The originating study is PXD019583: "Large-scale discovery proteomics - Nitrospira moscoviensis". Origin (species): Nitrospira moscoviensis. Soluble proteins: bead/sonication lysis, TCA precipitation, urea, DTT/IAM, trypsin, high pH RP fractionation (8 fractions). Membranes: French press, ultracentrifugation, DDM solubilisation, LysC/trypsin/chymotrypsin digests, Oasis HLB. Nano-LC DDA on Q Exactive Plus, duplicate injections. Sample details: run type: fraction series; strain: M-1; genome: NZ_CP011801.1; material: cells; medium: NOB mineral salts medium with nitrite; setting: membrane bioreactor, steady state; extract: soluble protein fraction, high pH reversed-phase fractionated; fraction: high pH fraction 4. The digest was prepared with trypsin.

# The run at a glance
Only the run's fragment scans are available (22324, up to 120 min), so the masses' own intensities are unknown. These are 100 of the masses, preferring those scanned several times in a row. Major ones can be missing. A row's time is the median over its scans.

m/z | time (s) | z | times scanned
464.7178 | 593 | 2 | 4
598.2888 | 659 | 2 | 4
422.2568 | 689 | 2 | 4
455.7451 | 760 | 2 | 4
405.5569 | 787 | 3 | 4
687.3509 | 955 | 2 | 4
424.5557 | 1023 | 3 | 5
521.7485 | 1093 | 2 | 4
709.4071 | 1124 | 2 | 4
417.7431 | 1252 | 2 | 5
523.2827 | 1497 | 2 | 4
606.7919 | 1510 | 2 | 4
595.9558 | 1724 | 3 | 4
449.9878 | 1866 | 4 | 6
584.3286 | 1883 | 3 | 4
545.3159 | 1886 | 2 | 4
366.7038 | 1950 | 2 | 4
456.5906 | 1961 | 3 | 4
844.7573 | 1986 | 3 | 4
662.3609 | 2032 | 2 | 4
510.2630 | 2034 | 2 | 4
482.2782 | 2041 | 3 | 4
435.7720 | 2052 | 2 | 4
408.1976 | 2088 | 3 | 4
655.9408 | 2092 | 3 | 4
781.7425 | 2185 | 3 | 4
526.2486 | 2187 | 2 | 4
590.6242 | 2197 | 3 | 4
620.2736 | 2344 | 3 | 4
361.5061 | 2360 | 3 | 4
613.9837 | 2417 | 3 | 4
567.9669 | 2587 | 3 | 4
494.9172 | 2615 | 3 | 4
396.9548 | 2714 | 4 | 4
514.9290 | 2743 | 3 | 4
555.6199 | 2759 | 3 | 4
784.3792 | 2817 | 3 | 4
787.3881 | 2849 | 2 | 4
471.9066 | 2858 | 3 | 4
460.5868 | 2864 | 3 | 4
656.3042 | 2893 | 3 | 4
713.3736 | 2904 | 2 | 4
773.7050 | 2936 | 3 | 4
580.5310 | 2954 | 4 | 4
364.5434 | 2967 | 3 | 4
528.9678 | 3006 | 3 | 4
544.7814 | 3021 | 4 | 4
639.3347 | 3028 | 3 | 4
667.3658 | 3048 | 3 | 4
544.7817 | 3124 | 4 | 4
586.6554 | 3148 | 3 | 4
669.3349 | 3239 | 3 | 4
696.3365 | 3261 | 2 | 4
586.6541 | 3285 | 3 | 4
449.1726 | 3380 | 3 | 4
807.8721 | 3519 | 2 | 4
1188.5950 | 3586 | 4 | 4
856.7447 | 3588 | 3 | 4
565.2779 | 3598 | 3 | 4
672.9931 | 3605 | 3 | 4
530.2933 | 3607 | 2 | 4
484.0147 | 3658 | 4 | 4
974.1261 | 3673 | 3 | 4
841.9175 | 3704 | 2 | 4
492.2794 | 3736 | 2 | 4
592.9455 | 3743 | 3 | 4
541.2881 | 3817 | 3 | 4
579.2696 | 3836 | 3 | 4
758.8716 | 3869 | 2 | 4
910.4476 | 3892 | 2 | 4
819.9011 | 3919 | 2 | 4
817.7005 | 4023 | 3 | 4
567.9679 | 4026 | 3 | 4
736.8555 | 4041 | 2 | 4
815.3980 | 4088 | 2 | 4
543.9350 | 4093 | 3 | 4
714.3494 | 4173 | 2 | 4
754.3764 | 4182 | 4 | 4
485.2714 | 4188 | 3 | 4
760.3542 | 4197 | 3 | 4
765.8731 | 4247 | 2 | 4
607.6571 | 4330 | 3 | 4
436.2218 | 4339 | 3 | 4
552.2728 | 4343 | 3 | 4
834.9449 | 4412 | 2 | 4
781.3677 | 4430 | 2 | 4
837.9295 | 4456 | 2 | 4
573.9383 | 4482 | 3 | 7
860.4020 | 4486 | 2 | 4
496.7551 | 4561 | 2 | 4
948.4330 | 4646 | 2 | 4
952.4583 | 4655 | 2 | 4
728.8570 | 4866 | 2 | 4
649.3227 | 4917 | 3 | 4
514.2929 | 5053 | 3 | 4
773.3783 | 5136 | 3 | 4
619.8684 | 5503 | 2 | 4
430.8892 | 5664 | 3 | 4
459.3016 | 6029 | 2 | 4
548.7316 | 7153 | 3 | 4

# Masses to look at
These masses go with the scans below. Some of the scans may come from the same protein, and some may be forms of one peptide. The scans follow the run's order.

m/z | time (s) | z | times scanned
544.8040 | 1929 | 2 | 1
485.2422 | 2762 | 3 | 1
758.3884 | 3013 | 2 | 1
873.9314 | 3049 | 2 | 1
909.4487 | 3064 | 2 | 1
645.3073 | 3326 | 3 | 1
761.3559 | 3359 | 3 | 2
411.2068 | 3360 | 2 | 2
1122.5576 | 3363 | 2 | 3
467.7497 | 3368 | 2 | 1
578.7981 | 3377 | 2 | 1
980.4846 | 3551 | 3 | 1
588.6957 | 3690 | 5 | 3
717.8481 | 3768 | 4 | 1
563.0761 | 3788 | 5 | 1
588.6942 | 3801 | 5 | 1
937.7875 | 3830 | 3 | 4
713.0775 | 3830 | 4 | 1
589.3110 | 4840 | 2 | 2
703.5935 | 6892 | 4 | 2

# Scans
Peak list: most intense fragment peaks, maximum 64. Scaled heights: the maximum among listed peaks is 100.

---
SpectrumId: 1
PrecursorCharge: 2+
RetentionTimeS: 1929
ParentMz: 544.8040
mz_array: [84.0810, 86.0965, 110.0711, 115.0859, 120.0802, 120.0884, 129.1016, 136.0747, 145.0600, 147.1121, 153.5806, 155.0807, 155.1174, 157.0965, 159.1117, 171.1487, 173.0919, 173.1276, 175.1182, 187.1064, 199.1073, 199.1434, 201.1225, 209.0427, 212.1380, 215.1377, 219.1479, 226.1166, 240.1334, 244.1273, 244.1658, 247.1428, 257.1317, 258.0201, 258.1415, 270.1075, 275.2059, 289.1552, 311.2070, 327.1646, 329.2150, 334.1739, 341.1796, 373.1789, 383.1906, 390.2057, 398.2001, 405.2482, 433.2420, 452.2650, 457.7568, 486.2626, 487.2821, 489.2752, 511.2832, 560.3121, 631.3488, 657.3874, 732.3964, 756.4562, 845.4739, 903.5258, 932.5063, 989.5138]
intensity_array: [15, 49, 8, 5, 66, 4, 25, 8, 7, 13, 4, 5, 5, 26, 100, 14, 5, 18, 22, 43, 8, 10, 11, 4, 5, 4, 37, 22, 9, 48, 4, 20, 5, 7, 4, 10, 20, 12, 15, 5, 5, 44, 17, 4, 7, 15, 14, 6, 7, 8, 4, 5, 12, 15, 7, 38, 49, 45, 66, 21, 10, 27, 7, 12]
Interpretation: VGSLTAAVTNR - high, 99%
Source protein: Putative Fe-S oxidoreductase (NITMOv2_4340, A0A0K2GIF4)
Matched peaks:
86.0965	imm. L/I
129.1016	a2
157.0965	b2
175.1182	y1
226.1166	b3-H2O
240.1334	int GSL-H2O
244.1273	b3
258.1415	int GSL
373.1789	y3-NH3
390.2057	y3
457.7568	y9-H2O^2+
486.2626	y10-H2O^2+
489.2752	y4
511.2832	b6-H2O
560.3121	y5
631.3488	y6
732.3964	y7
845.4739	y8
932.5063	y9
Apparently also in the isolation window: SVFVIGPDKK (2+), giving y1 147.1121, b2 187.1064, y2 275.2059, b3 334.1739, b4 433.2420, y4 487.2821, y6 657.3874, y7 756.4562, y8 903.5258

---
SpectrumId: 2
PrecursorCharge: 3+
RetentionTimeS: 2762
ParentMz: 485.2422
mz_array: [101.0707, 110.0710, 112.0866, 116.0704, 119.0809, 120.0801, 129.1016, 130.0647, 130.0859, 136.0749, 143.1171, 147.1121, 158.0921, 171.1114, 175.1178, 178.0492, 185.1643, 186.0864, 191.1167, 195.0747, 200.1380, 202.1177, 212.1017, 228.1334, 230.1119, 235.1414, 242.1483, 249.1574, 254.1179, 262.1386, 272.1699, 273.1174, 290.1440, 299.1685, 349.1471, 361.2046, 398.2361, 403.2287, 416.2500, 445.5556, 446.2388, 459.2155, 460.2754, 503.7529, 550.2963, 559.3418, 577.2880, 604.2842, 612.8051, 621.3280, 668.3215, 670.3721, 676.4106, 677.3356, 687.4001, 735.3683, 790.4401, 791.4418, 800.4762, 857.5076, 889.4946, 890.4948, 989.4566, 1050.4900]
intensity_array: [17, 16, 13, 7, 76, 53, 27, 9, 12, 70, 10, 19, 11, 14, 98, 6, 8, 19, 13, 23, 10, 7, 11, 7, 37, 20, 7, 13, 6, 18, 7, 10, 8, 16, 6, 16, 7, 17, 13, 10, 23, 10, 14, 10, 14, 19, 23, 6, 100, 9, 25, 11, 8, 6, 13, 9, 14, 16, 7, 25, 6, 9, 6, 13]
Interpretation: TQAFDRNAFLDR - high, 99%
Source protein: Uncharacterized protein (NITMOv2_1768, A0A0K2GB67)
Matched peaks:
101.0707	imm. Q
112.0866	imm. R-NH3
120.0801	imm. F
158.0921	y1-NH3
175.1178	y1
202.1177	y3^2+
212.1017	b2-H2O
230.1119	b2
273.1174	y2-NH3
290.1440	y2
403.2287	y3
446.2388	y7^2+
503.7529	y8^2+
550.2963	y4
577.2880	y9^2+
612.8051	y10^2+
621.3280	y5
668.3215	y11-NH3^2+
735.3683	y6
Apparently also in the isolation window: LGLQVVVDK (2+), giving y1 147.1121, b2 171.1114, y2 262.1386, y3 361.2046, y4 460.2754, y5 559.3418, y6 687.4001, y8 857.5076

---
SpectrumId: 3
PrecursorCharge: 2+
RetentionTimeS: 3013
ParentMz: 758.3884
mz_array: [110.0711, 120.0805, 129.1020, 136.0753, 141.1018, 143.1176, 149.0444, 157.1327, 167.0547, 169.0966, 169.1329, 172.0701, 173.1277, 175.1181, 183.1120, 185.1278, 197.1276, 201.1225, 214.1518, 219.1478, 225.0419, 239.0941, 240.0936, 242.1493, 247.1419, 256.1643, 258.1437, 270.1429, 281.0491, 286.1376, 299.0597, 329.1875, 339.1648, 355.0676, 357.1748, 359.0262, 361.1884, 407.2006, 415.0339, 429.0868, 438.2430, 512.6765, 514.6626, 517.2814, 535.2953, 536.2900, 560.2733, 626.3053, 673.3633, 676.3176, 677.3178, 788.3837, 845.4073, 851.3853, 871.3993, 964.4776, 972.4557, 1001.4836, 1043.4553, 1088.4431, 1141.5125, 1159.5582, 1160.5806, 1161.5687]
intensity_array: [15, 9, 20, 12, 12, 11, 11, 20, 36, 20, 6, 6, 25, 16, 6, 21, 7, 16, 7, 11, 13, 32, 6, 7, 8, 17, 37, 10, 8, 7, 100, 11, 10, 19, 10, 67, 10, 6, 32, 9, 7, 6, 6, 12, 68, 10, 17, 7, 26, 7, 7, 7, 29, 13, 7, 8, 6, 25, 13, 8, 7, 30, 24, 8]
Interpretation: SLGVGTGVGDISGSPGR - high, 99%
Source protein: Uncharacterized protein (NITMOv2_1768, A0A0K2GB67)
Matched peaks:
173.1277	a2
175.1181	y1
183.1120	b2-H2O
201.1225	b2
258.1437	b3
286.1376	int GDI
329.1875	y3
560.2733	y6
673.3633	y7
788.3837	y8
845.4073	y9
1001.4836	y11
1159.5582	y13

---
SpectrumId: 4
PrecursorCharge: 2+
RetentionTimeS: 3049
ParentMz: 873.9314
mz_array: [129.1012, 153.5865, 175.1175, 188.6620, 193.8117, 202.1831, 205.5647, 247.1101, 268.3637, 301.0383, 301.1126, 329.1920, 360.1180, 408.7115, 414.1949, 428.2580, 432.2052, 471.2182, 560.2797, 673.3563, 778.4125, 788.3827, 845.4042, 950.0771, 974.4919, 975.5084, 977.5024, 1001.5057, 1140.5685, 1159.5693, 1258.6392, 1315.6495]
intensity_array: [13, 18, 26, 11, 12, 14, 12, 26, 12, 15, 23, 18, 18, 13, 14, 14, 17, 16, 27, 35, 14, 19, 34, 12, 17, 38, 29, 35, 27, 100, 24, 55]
Compared with scan 3, the neutral mass is about 231.09 Da heavier. The peaks in common include that scan's y1, y3, y6, y7, y8, y9 and y13. Shifted by that mass: scan 3's b2 to 432.2052 (b5 here).
Interpretation: SGSSLGVGTGVGDISGSPGR - high, 99%
Source protein: Uncharacterized protein (NITMOv2_1768, A0A0K2GB67)
Matched peaks:
175.1175	y1
301.1126	b4-H2O
329.1920	y3
414.1949	b5-H2O
432.2052	b5
471.2182	b6-H2O
560.2797	y6
673.3563	y7
788.3827	y8
845.4042	y9
1159.5693	y13
1258.6392	y14
1315.6495	y15

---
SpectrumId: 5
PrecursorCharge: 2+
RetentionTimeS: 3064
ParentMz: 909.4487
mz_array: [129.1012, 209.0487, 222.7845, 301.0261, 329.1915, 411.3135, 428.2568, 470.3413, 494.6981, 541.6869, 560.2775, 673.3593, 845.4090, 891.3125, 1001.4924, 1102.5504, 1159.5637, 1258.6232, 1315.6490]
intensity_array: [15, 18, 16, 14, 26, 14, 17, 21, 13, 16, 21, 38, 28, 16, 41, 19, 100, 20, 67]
Compared with scan 4, the neutral mass is about 71.03 Da heavier. Shared peaks include scan 4's y3, y6, y7, y9, y13 and y15.
Interpretation: ASGSSLGVGTGVGDISGSPGR - fairly high, 90%
Source protein: Uncharacterized protein (NITMOv2_1768, A0A0K2GB67)
Matched peaks:
329.1915	y3
560.2775	y6
673.3593	y7
845.4090	y9
1001.4924	y11
1102.5504	y12
1159.5637	y13
1258.6232	b15
1315.6490	y15

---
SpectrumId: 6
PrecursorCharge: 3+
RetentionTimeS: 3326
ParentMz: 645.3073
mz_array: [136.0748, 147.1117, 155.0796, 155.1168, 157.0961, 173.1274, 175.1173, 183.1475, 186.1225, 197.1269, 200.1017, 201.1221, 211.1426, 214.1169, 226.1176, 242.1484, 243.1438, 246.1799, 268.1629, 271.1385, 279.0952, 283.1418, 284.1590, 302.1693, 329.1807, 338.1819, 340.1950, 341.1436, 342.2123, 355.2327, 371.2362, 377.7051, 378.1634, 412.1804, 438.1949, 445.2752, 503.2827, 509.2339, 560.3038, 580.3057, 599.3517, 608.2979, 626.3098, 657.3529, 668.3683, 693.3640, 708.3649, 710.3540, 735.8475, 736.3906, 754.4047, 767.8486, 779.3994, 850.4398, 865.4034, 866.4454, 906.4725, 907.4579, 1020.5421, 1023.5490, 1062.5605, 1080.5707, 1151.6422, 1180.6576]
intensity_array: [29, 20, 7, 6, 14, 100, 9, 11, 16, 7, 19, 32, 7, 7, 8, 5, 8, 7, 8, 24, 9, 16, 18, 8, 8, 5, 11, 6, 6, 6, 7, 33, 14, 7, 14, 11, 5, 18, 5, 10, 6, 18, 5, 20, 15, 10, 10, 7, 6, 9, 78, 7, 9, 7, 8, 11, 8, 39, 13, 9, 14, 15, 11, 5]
Interpretation: SLTVYFDDKTNM[+15.9949]DQLK - low, 60%
Source protein: Uncharacterized protein (NITMOv2_1768, A0A0K2GB67), if the peptide is right
Matched peaks:
136.0748	imm. Y
147.1117	y1
173.1274	a2
201.1221	b2
284.1590	b3-H2O
302.1693	b3
503.2827	y4
865.4034	y7

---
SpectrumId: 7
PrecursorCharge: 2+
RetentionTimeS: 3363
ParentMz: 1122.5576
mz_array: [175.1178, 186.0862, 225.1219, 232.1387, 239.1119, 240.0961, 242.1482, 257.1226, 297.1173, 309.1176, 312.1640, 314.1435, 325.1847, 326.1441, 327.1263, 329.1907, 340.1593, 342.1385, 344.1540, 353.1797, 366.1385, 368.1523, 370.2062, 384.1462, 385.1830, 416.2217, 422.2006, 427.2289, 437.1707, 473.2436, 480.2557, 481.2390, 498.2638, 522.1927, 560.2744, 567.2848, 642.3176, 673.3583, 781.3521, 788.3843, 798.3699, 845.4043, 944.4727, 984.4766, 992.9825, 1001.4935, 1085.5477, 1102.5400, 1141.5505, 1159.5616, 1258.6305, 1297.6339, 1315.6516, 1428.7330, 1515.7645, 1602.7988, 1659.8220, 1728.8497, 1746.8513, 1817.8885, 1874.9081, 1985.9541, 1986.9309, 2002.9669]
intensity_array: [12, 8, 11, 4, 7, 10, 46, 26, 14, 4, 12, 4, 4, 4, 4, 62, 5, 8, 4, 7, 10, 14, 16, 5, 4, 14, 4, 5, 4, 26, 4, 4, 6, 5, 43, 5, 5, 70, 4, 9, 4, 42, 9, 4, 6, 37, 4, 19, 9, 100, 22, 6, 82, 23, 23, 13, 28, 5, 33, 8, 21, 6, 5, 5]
Compared with scan 5, this peptide measures about 426.22 Da heavier. The peaks in common include scan 5's y3, y6, y7, y9, y11, y12, y13 and y15.
Interpretation: LQQGASGSSLGVGTGVGDISGSPGR - high, 99%
Source protein: Uncharacterized protein (NITMOv2_1768, A0A0K2GB67)
Matched peaks:
175.1178	y1
186.0862	int QG
225.1219	b2-NH3
232.1387	y2
242.1482	b2
257.1226	int QQ
312.1640	y3-NH3
314.1435	int QQG
329.1907	y3
344.1540	int QGAS
353.1797	b3-NH3
370.2062	b3
385.1830	int QQGA
416.2217	y4
427.2289	b4
473.2436	y5
480.2557	b5-H2O
481.2390	b5-NH3
498.2638	b5
560.2744	y6
567.2848	b6-H2O
642.3176	b7
673.3583	y7
788.3843	y8
798.3699	b9-H2O
845.4043	y9
944.4727	y10
984.4766	y11-NH3
992.9825	y23-H2O^2+
1001.4935	y11
1085.5477	b12
1102.5400	y12
1141.5505	y13-H2O
1159.5616	y13
1258.6305	y14
1297.6339	y15-H2O
1315.6516	y15
1428.7330	y16
1515.7645	y17
1602.7988	y18
1659.8220	y19
1728.8497	y20-H2O
1746.8513	y20
1817.8885	y21
1874.9081	y22
1985.9541	y23-NH3
2002.9669	y23

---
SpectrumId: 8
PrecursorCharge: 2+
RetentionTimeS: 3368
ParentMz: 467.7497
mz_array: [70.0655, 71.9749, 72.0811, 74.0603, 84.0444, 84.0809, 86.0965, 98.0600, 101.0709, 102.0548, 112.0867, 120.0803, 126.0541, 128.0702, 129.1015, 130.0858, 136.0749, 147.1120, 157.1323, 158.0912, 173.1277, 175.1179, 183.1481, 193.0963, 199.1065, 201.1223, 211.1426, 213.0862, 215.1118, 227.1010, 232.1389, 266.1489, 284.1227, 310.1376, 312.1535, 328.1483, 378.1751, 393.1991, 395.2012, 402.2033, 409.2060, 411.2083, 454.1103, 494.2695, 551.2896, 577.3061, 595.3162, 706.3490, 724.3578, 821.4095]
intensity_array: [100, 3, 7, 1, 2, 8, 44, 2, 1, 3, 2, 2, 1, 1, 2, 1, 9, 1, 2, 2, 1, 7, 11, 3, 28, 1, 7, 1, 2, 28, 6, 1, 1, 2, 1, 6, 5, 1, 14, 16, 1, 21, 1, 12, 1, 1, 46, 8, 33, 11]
Interpretation: LPETVYGR - high, 99%
Source protein: Uncharacterized protein (NITMOv2_1768, A0A0K2GB67)
Matched peaks:
70.0655	imm. P
72.0811	imm. V
74.0603	imm. T
84.0444	imm. E-H2O
86.0965	imm. L/I
102.0548	imm. E
112.0867	imm. R-NH3
136.0749	imm. Y
158.0912	y1-NH3
173.1277	int TV-CO
175.1179	y1
183.1481	a2
199.1065	int PE-CO
201.1223	int TV
211.1426	b2
215.1118	y2-NH3
227.1010	int PE
232.1389	y2
310.1376	int PET-H2O
328.1483	int PET
378.1751	y3-NH3
395.2012	y3
402.2033	y7-H2O^2+
411.2083	y7^2+
494.2695	y4
577.3061	y5-H2O
595.3162	y5
706.3490	y6-H2O
724.3578	y6
821.4095	y7

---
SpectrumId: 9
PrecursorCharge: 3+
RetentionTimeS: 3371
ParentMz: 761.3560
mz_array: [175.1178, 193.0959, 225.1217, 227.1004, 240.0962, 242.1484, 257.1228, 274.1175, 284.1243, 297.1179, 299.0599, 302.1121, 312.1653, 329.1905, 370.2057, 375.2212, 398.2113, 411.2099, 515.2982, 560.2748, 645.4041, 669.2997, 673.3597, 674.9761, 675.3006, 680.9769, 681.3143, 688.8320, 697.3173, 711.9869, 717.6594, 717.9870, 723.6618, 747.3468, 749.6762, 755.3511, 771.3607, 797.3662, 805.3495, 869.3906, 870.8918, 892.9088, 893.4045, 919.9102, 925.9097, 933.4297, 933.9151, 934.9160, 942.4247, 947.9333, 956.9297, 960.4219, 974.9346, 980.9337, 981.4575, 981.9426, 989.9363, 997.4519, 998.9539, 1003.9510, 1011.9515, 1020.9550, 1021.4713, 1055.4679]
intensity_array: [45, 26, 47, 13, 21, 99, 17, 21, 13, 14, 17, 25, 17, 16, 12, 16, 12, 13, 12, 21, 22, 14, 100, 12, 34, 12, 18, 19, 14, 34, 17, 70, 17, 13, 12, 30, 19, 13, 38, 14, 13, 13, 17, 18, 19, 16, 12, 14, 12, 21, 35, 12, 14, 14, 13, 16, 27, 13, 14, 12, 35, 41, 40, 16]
Interpretation: LQQGASGSSLGVGTGVGDISGSPGR and a calcium ion in place of two protons (+37.947 Da), position not fixed by the fragments - low, 40%
Source protein: Uncharacterized protein (NITMOv2_1768, A0A0K2GB67), if the peptide is right
Matched peaks:
175.1178	y1
225.1217	b2-NH3
242.1484	b2
257.1228	int QGA
312.1653	y3-NH3
329.1905	y3
370.2057	b3
398.2113	y4-H2O
560.2748	y6
673.3597	y7
680.9769	y23^3+
681.3143	y23^3+ 13C
723.6618	y24^3+
755.3511	prec-H2O^3+
892.9088	y20^2+
893.4045	y20^2+ 13C
919.9102	y21-NH3^2+
947.9333	y22-H2O^2+
956.9297	y22^2+
1011.9515	y23-H2O^2+
1020.9550	y23^2+

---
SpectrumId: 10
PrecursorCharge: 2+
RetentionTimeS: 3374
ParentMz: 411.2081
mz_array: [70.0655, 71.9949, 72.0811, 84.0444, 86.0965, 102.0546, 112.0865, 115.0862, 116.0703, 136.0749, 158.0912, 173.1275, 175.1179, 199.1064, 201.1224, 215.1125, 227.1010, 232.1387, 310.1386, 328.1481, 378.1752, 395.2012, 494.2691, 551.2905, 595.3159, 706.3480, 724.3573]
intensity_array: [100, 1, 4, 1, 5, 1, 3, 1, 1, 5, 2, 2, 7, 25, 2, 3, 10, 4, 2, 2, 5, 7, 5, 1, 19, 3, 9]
Against scan 8, this peptide measures about 113.08 Da lighter. Shared peaks include that scan's y1, y2, y3, y4, y5 and y6.
Interpretation: PETVYGR - high, 99%
Source protein: Uncharacterized protein (NITMOv2_1768, A0A0K2GB67)
Matched peaks:
70.0655	imm. P
72.0811	imm. V
84.0444	imm. E-H2O
102.0546	imm. E
112.0865	imm. R-NH3
136.0749	imm. Y
158.0912	y1-NH3
173.1275	int TV-CO
175.1179	y1
199.1064	a2
201.1224	int TV
215.1125	y2-NH3
227.1010	b2
232.1387	y2
310.1386	b3-H2O
328.1481	b3
378.1752	y3-NH3
395.2012	y3
494.2691	y4
595.3159	y5
706.3480	y6-H2O
724.3573	y6

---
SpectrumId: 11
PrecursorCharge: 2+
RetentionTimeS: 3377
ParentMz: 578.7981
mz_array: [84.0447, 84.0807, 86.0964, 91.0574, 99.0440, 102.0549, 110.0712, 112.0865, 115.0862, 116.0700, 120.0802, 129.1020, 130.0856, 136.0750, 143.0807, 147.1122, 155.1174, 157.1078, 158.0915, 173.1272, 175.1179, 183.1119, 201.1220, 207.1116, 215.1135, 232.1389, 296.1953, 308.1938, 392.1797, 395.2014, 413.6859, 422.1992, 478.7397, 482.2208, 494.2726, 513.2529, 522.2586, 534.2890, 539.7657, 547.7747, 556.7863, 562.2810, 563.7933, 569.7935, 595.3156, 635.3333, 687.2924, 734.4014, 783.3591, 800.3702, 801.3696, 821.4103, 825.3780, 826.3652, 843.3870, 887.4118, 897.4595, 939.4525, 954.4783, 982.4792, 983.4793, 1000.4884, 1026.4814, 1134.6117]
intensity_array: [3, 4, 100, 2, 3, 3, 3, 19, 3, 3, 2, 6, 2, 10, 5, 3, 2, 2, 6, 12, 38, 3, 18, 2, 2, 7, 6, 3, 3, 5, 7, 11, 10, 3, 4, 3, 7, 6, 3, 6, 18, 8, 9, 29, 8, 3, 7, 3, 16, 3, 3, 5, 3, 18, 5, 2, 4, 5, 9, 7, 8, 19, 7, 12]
Relative to scan 8, this peptide measures about 222.10 Da heavier. The peaks in common include that scan's y1, y2, y3, y4 and y5. Shifted by that mass, divided by the ion's charge: scan 8's y7^2+ to 522.2586 (y9^2+ here).
Interpretation: LSLPETVYGR with a sodium ion in place of a proton (+21.982 Da) (unlocalised) - fairly high, 90%
Source protein: Uncharacterized protein (NITMOv2_1768, A0A0K2GB67)
Matched peaks:
86.0964	imm. L/I
112.0865	imm. R-NH3
136.0750	imm. Y
157.1078	y1-H2O
158.0915	y1-NH3
173.1272	a2
175.1179	y1
183.1119	b2-H2O
201.1220	b2
215.1135	y2-NH3
232.1389	y2
296.1953	b3-H2O
395.2014	y3
413.6859	y7-NH3^2+
422.1992	y7^2+
478.7397	y8^2+
494.2726	y4
513.2529	y9-H2O^2+
522.2586	y9^2+
534.2890	a5
562.2810	b5
569.7935	prec-H2O^2+
595.3156	y5
825.3780	y7-H2O
826.3652	y7-NH3
843.3870	y7
939.4525	y8-NH3
954.4783	a9
982.4792	b9
1026.4814	y9-NH3

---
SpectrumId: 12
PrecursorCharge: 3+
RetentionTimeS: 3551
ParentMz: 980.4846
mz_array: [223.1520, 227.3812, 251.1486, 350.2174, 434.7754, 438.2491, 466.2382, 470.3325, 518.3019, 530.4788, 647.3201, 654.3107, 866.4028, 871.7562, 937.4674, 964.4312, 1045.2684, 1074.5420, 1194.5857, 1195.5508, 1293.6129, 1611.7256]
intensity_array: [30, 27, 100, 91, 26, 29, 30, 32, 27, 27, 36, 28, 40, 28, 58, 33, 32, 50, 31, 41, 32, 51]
Interpretation: TLNHGDDISLQVVEATTAHQQYGTGRK - fairly high, 90%
Source protein: Uncharacterized protein (NITMOv2_1768, A0A0K2GB67)
Matched peaks:
466.2382	b4
518.3019	y5
647.3201	b12^2+
866.4028	b8
937.4674	y8
1074.5420	y9
1194.5857	b11
1293.6129	b12

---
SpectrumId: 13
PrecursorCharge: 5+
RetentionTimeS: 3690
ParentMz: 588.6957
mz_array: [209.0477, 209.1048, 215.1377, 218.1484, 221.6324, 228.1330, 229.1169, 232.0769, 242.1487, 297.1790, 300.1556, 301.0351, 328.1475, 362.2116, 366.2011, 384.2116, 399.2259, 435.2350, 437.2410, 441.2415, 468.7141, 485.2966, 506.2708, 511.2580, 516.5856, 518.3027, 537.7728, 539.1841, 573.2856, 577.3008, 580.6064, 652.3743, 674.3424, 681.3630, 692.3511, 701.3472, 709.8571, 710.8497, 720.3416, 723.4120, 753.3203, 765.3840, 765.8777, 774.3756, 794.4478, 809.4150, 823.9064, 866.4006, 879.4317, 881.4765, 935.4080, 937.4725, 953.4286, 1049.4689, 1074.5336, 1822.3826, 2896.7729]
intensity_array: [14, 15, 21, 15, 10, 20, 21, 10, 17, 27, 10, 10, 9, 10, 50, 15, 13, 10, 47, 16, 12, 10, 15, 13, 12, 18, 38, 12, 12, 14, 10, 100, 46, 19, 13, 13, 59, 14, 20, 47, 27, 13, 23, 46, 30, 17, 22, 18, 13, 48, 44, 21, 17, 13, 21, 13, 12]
The same neutral mass as scan 12, at another charge, but 2 min later. Shared peaks include that scan's b8, y5, y8 and y9.
Interpretation: TLNHGDDISLQVVEATTAHQQYGTGRK - high, 99%
Source protein: Uncharacterized protein (NITMOv2_1768, A0A0K2GB67)
Matched peaks:
215.1377	b2
228.1330	int LN
229.1169	int DI
242.1487	int LQ
300.1556	int VEA
516.5856	y14^3+
518.3027	y5
537.7728	y9^2+
573.2856	y10^2+
674.3424	y12^2+
681.3630	y6
701.3472	y13-NH3^2+
709.8571	y13^2+
753.3203	b7
765.3840	y14-H2O^2+
765.8777	y14-NH3^2+
774.3756	y14^2+
809.4150	y7
823.9064	y15^2+
866.4006	b8
935.4080	b9-H2O
937.4725	y8
953.4286	b9
1049.4689	b10-NH3
1074.5336	y9

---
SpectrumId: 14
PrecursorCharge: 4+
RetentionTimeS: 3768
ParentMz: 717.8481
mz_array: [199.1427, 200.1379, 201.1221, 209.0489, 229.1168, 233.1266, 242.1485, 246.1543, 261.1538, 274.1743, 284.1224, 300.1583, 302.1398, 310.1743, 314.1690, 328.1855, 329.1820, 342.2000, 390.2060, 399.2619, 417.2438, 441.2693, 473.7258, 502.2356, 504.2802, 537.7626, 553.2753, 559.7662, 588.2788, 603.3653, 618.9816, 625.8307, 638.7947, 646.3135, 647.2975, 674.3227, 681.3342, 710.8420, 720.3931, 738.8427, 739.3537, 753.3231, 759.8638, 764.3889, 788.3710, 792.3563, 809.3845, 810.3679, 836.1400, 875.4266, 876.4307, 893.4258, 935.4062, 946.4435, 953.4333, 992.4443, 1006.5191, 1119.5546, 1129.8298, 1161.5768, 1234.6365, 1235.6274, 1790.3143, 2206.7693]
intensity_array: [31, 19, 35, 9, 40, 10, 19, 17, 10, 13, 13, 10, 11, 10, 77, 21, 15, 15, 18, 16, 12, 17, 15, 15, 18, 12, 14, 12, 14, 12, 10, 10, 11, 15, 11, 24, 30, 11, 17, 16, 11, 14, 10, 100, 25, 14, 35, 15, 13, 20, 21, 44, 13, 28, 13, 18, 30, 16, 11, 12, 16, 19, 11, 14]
Interpretation: TLNHGDDISLQVVEATTAH[+57.0215]QQYGTGR - low, 45%
Source protein: Uncharacterized protein (NITMOv2_1768, A0A0K2GB67), if the peptide is right
Matched peaks:
310.1743	int VVE-H2O
328.1855	int VVE
329.1820	b3
390.2060	y4
502.2356	y8^2+
537.7626	y9^2+
553.2753	y5
588.2788	y10^2+
638.7947	y11^2+
674.3227	y12^2+
681.3342	y6
738.8427	y13^2+
753.3231	b7
788.3710	y14^2+
792.3563	y7-NH3
809.3845	y7
893.4258	y16-NH3^2+
935.4062	b9-H2O
953.4333	b9

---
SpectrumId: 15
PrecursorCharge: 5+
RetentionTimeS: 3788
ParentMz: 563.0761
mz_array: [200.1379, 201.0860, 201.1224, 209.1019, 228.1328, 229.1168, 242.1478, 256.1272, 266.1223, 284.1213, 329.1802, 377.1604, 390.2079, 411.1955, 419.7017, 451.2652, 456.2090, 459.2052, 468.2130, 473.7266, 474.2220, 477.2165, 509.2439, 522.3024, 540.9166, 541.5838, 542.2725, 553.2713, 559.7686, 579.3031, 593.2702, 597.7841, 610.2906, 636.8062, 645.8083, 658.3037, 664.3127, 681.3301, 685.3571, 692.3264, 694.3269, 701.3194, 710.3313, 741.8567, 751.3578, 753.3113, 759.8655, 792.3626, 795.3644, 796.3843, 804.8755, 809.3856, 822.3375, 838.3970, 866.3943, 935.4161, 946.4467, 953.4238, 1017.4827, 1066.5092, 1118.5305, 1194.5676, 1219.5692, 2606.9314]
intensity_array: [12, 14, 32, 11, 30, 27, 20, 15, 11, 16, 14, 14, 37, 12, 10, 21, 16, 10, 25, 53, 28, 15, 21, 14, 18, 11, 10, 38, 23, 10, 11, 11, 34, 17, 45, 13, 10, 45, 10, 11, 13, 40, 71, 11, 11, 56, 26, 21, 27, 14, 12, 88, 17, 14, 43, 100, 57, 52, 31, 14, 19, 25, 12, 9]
Relative to scan 12, the neutral mass is about 128.09 Da lighter. Recurring here: scan 12's b8 and b11. Shifted by that mass: scan 12's y5 to 390.2079 (y4 here), y8 to 809.3856 (y7 here), y9 to 946.4467 (y8 here).
Interpretation: TLNHGDDISLQVVEATTAHQQYGTGR - high, 99%
Source protein: Uncharacterized protein (NITMOv2_1768, A0A0K2GB67)
Matched peaks:
200.1379	int LN-CO
201.0860	int EA
201.1224	int IS
209.1019	int AH
228.1328	int LN
229.1168	int DI
242.1478	int LQ
266.1223	int HQ
329.1802	b3
377.1604	b7^2+
390.2079	y4
411.1955	int TTAH
468.2130	b9-H2O^2+
473.7266	y8^2+
477.2165	b9^2+
509.2439	y9^2+
553.2713	y5
559.7686	y10^2+
597.7841	b11^2+
610.2906	y11^2+
636.8062	y12-H2O^2+
645.8083	y12^2+
681.3301	y6
701.3194	y13-H2O^2+
710.3313	y13^2+
751.3578	y14-NH3^2+
753.3113	b7
759.8655	y14^2+
792.3626	y7-NH3
809.3856	y7
838.3970	a8
866.3943	b8
935.4161	b9-H2O
946.4467	y8
953.4238	b9
1017.4827	y9
1066.5092	b10
1118.5305	y10
1194.5676	b11
1219.5692	y11

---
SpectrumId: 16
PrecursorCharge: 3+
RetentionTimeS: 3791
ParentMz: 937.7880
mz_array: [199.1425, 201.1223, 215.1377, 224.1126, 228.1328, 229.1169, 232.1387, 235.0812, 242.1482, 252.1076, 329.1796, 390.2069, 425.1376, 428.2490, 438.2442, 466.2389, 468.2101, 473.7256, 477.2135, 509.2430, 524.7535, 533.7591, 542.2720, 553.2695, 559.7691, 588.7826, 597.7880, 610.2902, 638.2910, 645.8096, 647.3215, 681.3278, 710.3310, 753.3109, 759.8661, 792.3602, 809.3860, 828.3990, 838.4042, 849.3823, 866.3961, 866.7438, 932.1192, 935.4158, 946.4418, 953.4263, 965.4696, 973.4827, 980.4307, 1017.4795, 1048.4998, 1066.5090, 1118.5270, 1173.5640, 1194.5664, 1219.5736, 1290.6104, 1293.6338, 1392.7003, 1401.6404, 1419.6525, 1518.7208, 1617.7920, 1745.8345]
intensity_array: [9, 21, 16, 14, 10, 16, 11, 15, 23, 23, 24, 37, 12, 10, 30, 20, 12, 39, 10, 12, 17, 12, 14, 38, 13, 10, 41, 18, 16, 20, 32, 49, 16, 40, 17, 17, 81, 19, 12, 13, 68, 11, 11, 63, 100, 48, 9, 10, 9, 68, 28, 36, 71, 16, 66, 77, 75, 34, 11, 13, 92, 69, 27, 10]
The same neutral mass as scan 15, at another charge and at about the same time. Recurring here: scan 15's y9^2+, y10, y10^2+, y11, y11^2+, y12^2+, y13^2+ and y14^2+.
Interpretation: TLNHGDDISLQVVEATTAHQQYGTGR - high, 99%
Source protein: Uncharacterized protein (NITMOv2_1768, A0A0K2GB67)
Matched peaks:
199.1425	int VV
201.1223	int IS
215.1377	b2
224.1126	int NH-CO
228.1328	int LN
229.1169	int DI
232.1387	y2
242.1482	int LQ
252.1076	int NH
329.1796	b3
390.2069	y4
425.1376	int HGDD
428.2490	int SLQV
438.2442	a4
466.2389	b4
468.2101	b9-H2O^2+
473.7256	y8^2+
477.2135	b9^2+
509.2430	y9^2+
524.7535	b10-H2O^2+
533.7591	b10^2+
553.2695	y5
559.7691	y10^2+
588.7826	b11-H2O^2+
597.7880	b11^2+
610.2902	y11^2+
638.2910	b6
645.8096	y12^2+
647.3215	b12^2+
681.3278	y6
710.3310	y13^2+
753.3109	b7
759.8661	y14^2+
792.3602	y7-NH3
809.3860	y7
828.3990	y23^3+
838.4042	a8
866.3961	b8
932.1192	prec-NH3^3+
935.4158	b9-H2O
946.4418	y8
953.4263	b9
973.4827	y18^2+
1017.4795	y9
1048.4998	b10-H2O
1066.5090	b10
1118.5270	y10
1173.5640	y22^2+
1194.5664	b11
1219.5736	y11
1290.6104	y12
1293.6338	b12
1392.7003	b13
1401.6404	y13-H2O
1419.6525	y13
1518.7208	y14
1617.7920	y15
1745.8345	y16

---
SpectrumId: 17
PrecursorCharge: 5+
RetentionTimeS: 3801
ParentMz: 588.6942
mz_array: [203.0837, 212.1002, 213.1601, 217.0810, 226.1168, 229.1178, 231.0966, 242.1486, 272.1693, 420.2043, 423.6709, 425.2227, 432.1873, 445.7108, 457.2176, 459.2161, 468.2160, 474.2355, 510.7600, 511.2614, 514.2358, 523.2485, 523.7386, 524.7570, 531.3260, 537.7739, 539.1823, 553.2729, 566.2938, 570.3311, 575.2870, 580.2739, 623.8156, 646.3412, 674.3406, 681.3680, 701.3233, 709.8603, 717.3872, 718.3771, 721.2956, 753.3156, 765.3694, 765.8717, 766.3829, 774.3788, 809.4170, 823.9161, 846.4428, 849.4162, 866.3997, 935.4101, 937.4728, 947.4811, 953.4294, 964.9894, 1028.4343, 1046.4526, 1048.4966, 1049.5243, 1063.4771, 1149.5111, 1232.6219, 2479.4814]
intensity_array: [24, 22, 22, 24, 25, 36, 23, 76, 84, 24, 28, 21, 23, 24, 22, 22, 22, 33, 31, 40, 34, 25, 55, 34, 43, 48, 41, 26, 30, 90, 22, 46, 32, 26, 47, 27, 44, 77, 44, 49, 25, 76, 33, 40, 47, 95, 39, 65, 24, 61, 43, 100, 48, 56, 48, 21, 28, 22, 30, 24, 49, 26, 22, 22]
The same precursor as scan 13, but 2 min later. The peaks in common include that scan's y6, y7, y8, y9^2+, y12^2+, y13^2+, y14^2+ and y15^2+.
Interpretation: TLNHGDDISLQVVEATTAHQQYGTGRK - fairly high, 90%
Source protein: Uncharacterized protein (NITMOv2_1768, A0A0K2GB67)
Matched peaks:
468.2160	b9-H2O^2+
524.7570	b10-H2O^2+
537.7739	y9^2+
623.8156	y11^2+
674.3406	y12^2+
681.3680	y6
709.8603	y13^2+
753.3156	b7
765.3694	y14-H2O^2+
765.8717	y14-NH3^2+
774.3788	y14^2+
809.4170	y7
823.9161	y15^2+
866.3997	b8
935.4101	b9-H2O
937.4728	y8
953.4294	b9
1048.4966	b10-H2O

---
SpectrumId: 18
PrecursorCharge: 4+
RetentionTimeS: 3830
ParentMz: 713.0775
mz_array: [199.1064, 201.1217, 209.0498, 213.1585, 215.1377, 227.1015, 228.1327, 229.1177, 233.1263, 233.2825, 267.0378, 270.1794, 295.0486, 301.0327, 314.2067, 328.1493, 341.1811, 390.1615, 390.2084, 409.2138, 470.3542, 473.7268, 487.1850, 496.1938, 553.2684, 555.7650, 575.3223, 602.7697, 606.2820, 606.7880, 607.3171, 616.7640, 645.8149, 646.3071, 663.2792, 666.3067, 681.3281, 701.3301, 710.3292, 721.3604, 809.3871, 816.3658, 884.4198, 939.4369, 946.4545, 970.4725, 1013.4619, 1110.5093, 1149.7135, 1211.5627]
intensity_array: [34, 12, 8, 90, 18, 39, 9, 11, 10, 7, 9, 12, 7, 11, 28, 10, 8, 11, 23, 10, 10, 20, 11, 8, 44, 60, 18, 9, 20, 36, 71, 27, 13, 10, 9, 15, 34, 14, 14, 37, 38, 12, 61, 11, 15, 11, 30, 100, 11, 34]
Interpretation: TLNHGDDISLQVVEATTAHQQYGTGR, carrying a calcium ion in place of two protons (+37.947 Da) at an undetermined site - low, 40%
Source protein: Uncharacterized protein (NITMOv2_1768, A0A0K2GB67), if the peptide is right
Matched peaks:
215.1377	b2
314.2067	int ISL
390.2084	y4
473.7268	y8^2+
487.1850	b9-H2O^2+
496.1938	b9^2+
553.2684	y5
616.7640	b11^2+
645.8149	y12^2+
666.3067	b12^2+
681.3281	y6
701.3301	y13-H2O^2+
710.3292	y13^2+
809.3871	y7
946.4545	y8

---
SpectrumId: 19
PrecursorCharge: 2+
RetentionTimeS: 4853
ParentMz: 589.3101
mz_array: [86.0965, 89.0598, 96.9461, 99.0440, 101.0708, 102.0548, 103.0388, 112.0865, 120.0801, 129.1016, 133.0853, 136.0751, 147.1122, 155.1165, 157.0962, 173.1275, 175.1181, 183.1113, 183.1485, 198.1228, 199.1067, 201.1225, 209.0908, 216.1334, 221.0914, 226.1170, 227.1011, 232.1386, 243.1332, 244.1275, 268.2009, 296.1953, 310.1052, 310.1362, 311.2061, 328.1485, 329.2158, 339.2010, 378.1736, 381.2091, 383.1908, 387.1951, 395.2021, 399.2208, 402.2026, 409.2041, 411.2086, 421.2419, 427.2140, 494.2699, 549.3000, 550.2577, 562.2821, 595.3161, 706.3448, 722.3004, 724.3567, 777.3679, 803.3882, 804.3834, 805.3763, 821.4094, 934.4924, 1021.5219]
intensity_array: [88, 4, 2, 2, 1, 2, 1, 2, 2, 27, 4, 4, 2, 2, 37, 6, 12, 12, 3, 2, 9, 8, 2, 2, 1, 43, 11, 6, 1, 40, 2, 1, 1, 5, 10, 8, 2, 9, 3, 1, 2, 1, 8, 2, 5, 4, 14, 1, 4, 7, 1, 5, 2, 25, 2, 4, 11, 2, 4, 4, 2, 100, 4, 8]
Against scan 11, the neutral mass is about 21.02 Da heavier. The peaks in common include scan 11's y1, y2, y3, y4 and y5.
Interpretation: [+43.0058]-LSLPETVYGR - fairly high, 90%
Source protein: Uncharacterized protein (NITMOv2_1768, A0A0K2GB67)
Matched peaks:
86.0965	imm. L/I
102.0548	imm. E
112.0865	imm. R-NH3
129.1016	a1
136.0751	imm. Y
157.0962	b1
173.1275	int SL-CO
175.1181	y1
183.1113	int SL-H2O
199.1067	int PE-CO
201.1225	int SL
209.0908	int PE-H2O
216.1334	a2
221.0914	int YG
226.1170	b2-H2O
227.1011	int PE
232.1386	y2
244.1275	b2
310.1362	int PET-H2O
328.1485	int PET
329.2158	a3
339.2010	b3-H2O
378.1736	y3-NH3
395.2021	y3
402.2026	y7-H2O^2+
411.2086	y7^2+
427.2140	int SLPE
494.2699	y4
595.3161	y5
706.3448	y6-H2O
724.3567	y6
804.3834	y7-NH3
821.4094	y7
934.4924	y8
1021.5219	y9

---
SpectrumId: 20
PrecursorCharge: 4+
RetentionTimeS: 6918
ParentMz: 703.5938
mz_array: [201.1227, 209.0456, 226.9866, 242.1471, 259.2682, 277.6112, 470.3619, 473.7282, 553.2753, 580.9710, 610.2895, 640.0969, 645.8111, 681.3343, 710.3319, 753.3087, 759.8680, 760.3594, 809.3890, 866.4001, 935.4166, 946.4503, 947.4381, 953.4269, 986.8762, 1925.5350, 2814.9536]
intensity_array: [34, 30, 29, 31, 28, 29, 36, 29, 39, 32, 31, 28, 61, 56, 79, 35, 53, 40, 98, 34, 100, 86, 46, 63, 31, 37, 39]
The same neutral mass as scan 15, in a different charge state, but 52 min later. Recurring here: that scan's y6, y7, y8, y8^2+, y11^2+, y12^2+, y13^2+ and y14^2+.
Interpretation: TLNHGDDISLQVVEATTAHQQYGTGR - fairly high, 90%
Source protein: Uncharacterized protein (NITMOv2_1768, A0A0K2GB67)
Matched peaks:
201.1227	int IS
473.7282	y8^2+
553.2753	y5
610.2895	y11^2+
645.8111	y12^2+
681.3343	y6
710.3319	y13^2+
753.3087	b7
759.8680	y14^2+
809.3890	y7
866.4001	b8
935.4166	b9-H2O
946.4503	y8
953.4269	b9

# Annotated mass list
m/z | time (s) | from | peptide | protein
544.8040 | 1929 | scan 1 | VGSLTAAVTNR | Putative Fe-S oxidoreductase (A0A0K2GIF4)
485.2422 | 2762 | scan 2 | TQAFDRNAFLDR | Uncharacterized protein (A0A0K2GB67)
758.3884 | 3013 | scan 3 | SLGVGTGVGDISGSPGR | Uncharacterized protein (A0A0K2GB67)
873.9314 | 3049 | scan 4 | SGSSLGVGTGVGDISGSPGR | Uncharacterized protein (A0A0K2GB67)
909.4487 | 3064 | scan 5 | ASGSSLGVGTGVGDISGSPGR | Uncharacterized protein (A0A0K2GB67)
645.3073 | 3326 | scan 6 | SLTVYFDDKTNM[+15.9949]DQLK (uncertain) | Uncharacterized protein (A0A0K2GB67), if the peptide is right
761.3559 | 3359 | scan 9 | LQQGASGSSLGVGTGVGDISGSPGR, carrying a calcium ion in place of two protons (+37.947 Da) at an undetermined site (only a guess) | Uncharacterized protein (A0A0K2GB67), if the peptide is right
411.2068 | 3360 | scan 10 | PETVYGR | Uncharacterized protein (A0A0K2GB67)
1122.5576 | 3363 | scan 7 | LQQGASGSSLGVGTGVGDISGSPGR | Uncharacterized protein (A0A0K2GB67)
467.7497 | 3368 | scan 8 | LPETVYGR | Uncharacterized protein (A0A0K2GB67)
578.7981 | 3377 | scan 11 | LSLPETVYGR and a sodium ion in place of a proton (+21.982 Da), position not fixed by the fragments | Uncharacterized protein (A0A0K2GB67)
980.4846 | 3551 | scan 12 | TLNHGDDISLQVVEATTAHQQYGTGRK | Uncharacterized protein (A0A0K2GB67)
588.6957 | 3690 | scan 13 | TLNHGDDISLQVVEATTAHQQYGTGRK | Uncharacterized protein (A0A0K2GB67)
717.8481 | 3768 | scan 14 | TLNHGDDISLQVVEATTAH[+57.0215]QQYGTGR (only a guess) | Uncharacterized protein (A0A0K2GB67), if the peptide is right
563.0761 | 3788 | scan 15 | TLNHGDDISLQVVEATTAHQQYGTGR | Uncharacterized protein (A0A0K2GB67)
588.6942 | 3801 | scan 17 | TLNHGDDISLQVVEATTAHQQYGTGRK | Uncharacterized protein (A0A0K2GB67)
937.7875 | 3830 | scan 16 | TLNHGDDISLQVVEATTAHQQYGTGR | Uncharacterized protein (A0A0K2GB67)
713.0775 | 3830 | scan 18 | TLNHGDDISLQVVEATTAHQQYGTGR and a calcium ion in place of two protons (+37.947 Da), position not fixed by the fragments (only a guess) | Uncharacterized protein (A0A0K2GB67), if the peptide is right
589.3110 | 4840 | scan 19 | [+43.0058]-LSLPETVYGR | Uncharacterized protein (A0A0K2GB67)
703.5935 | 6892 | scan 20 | TLNHGDDISLQVVEATTAHQQYGTGR | Uncharacterized protein (A0A0K2GB67)

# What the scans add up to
- Scans 2, 3, 4, 5, 7, 8, 10, 11, 12, 13, 15, 16, 17, 19 and 20: 10 peptides of Uncharacterized protein (NITMOv2_1768, A0A0K2GB67). These scans cover residues 26-72 and 120-146 of its 248 residues. Scans 6, 9, 14 and 18 may belong here too.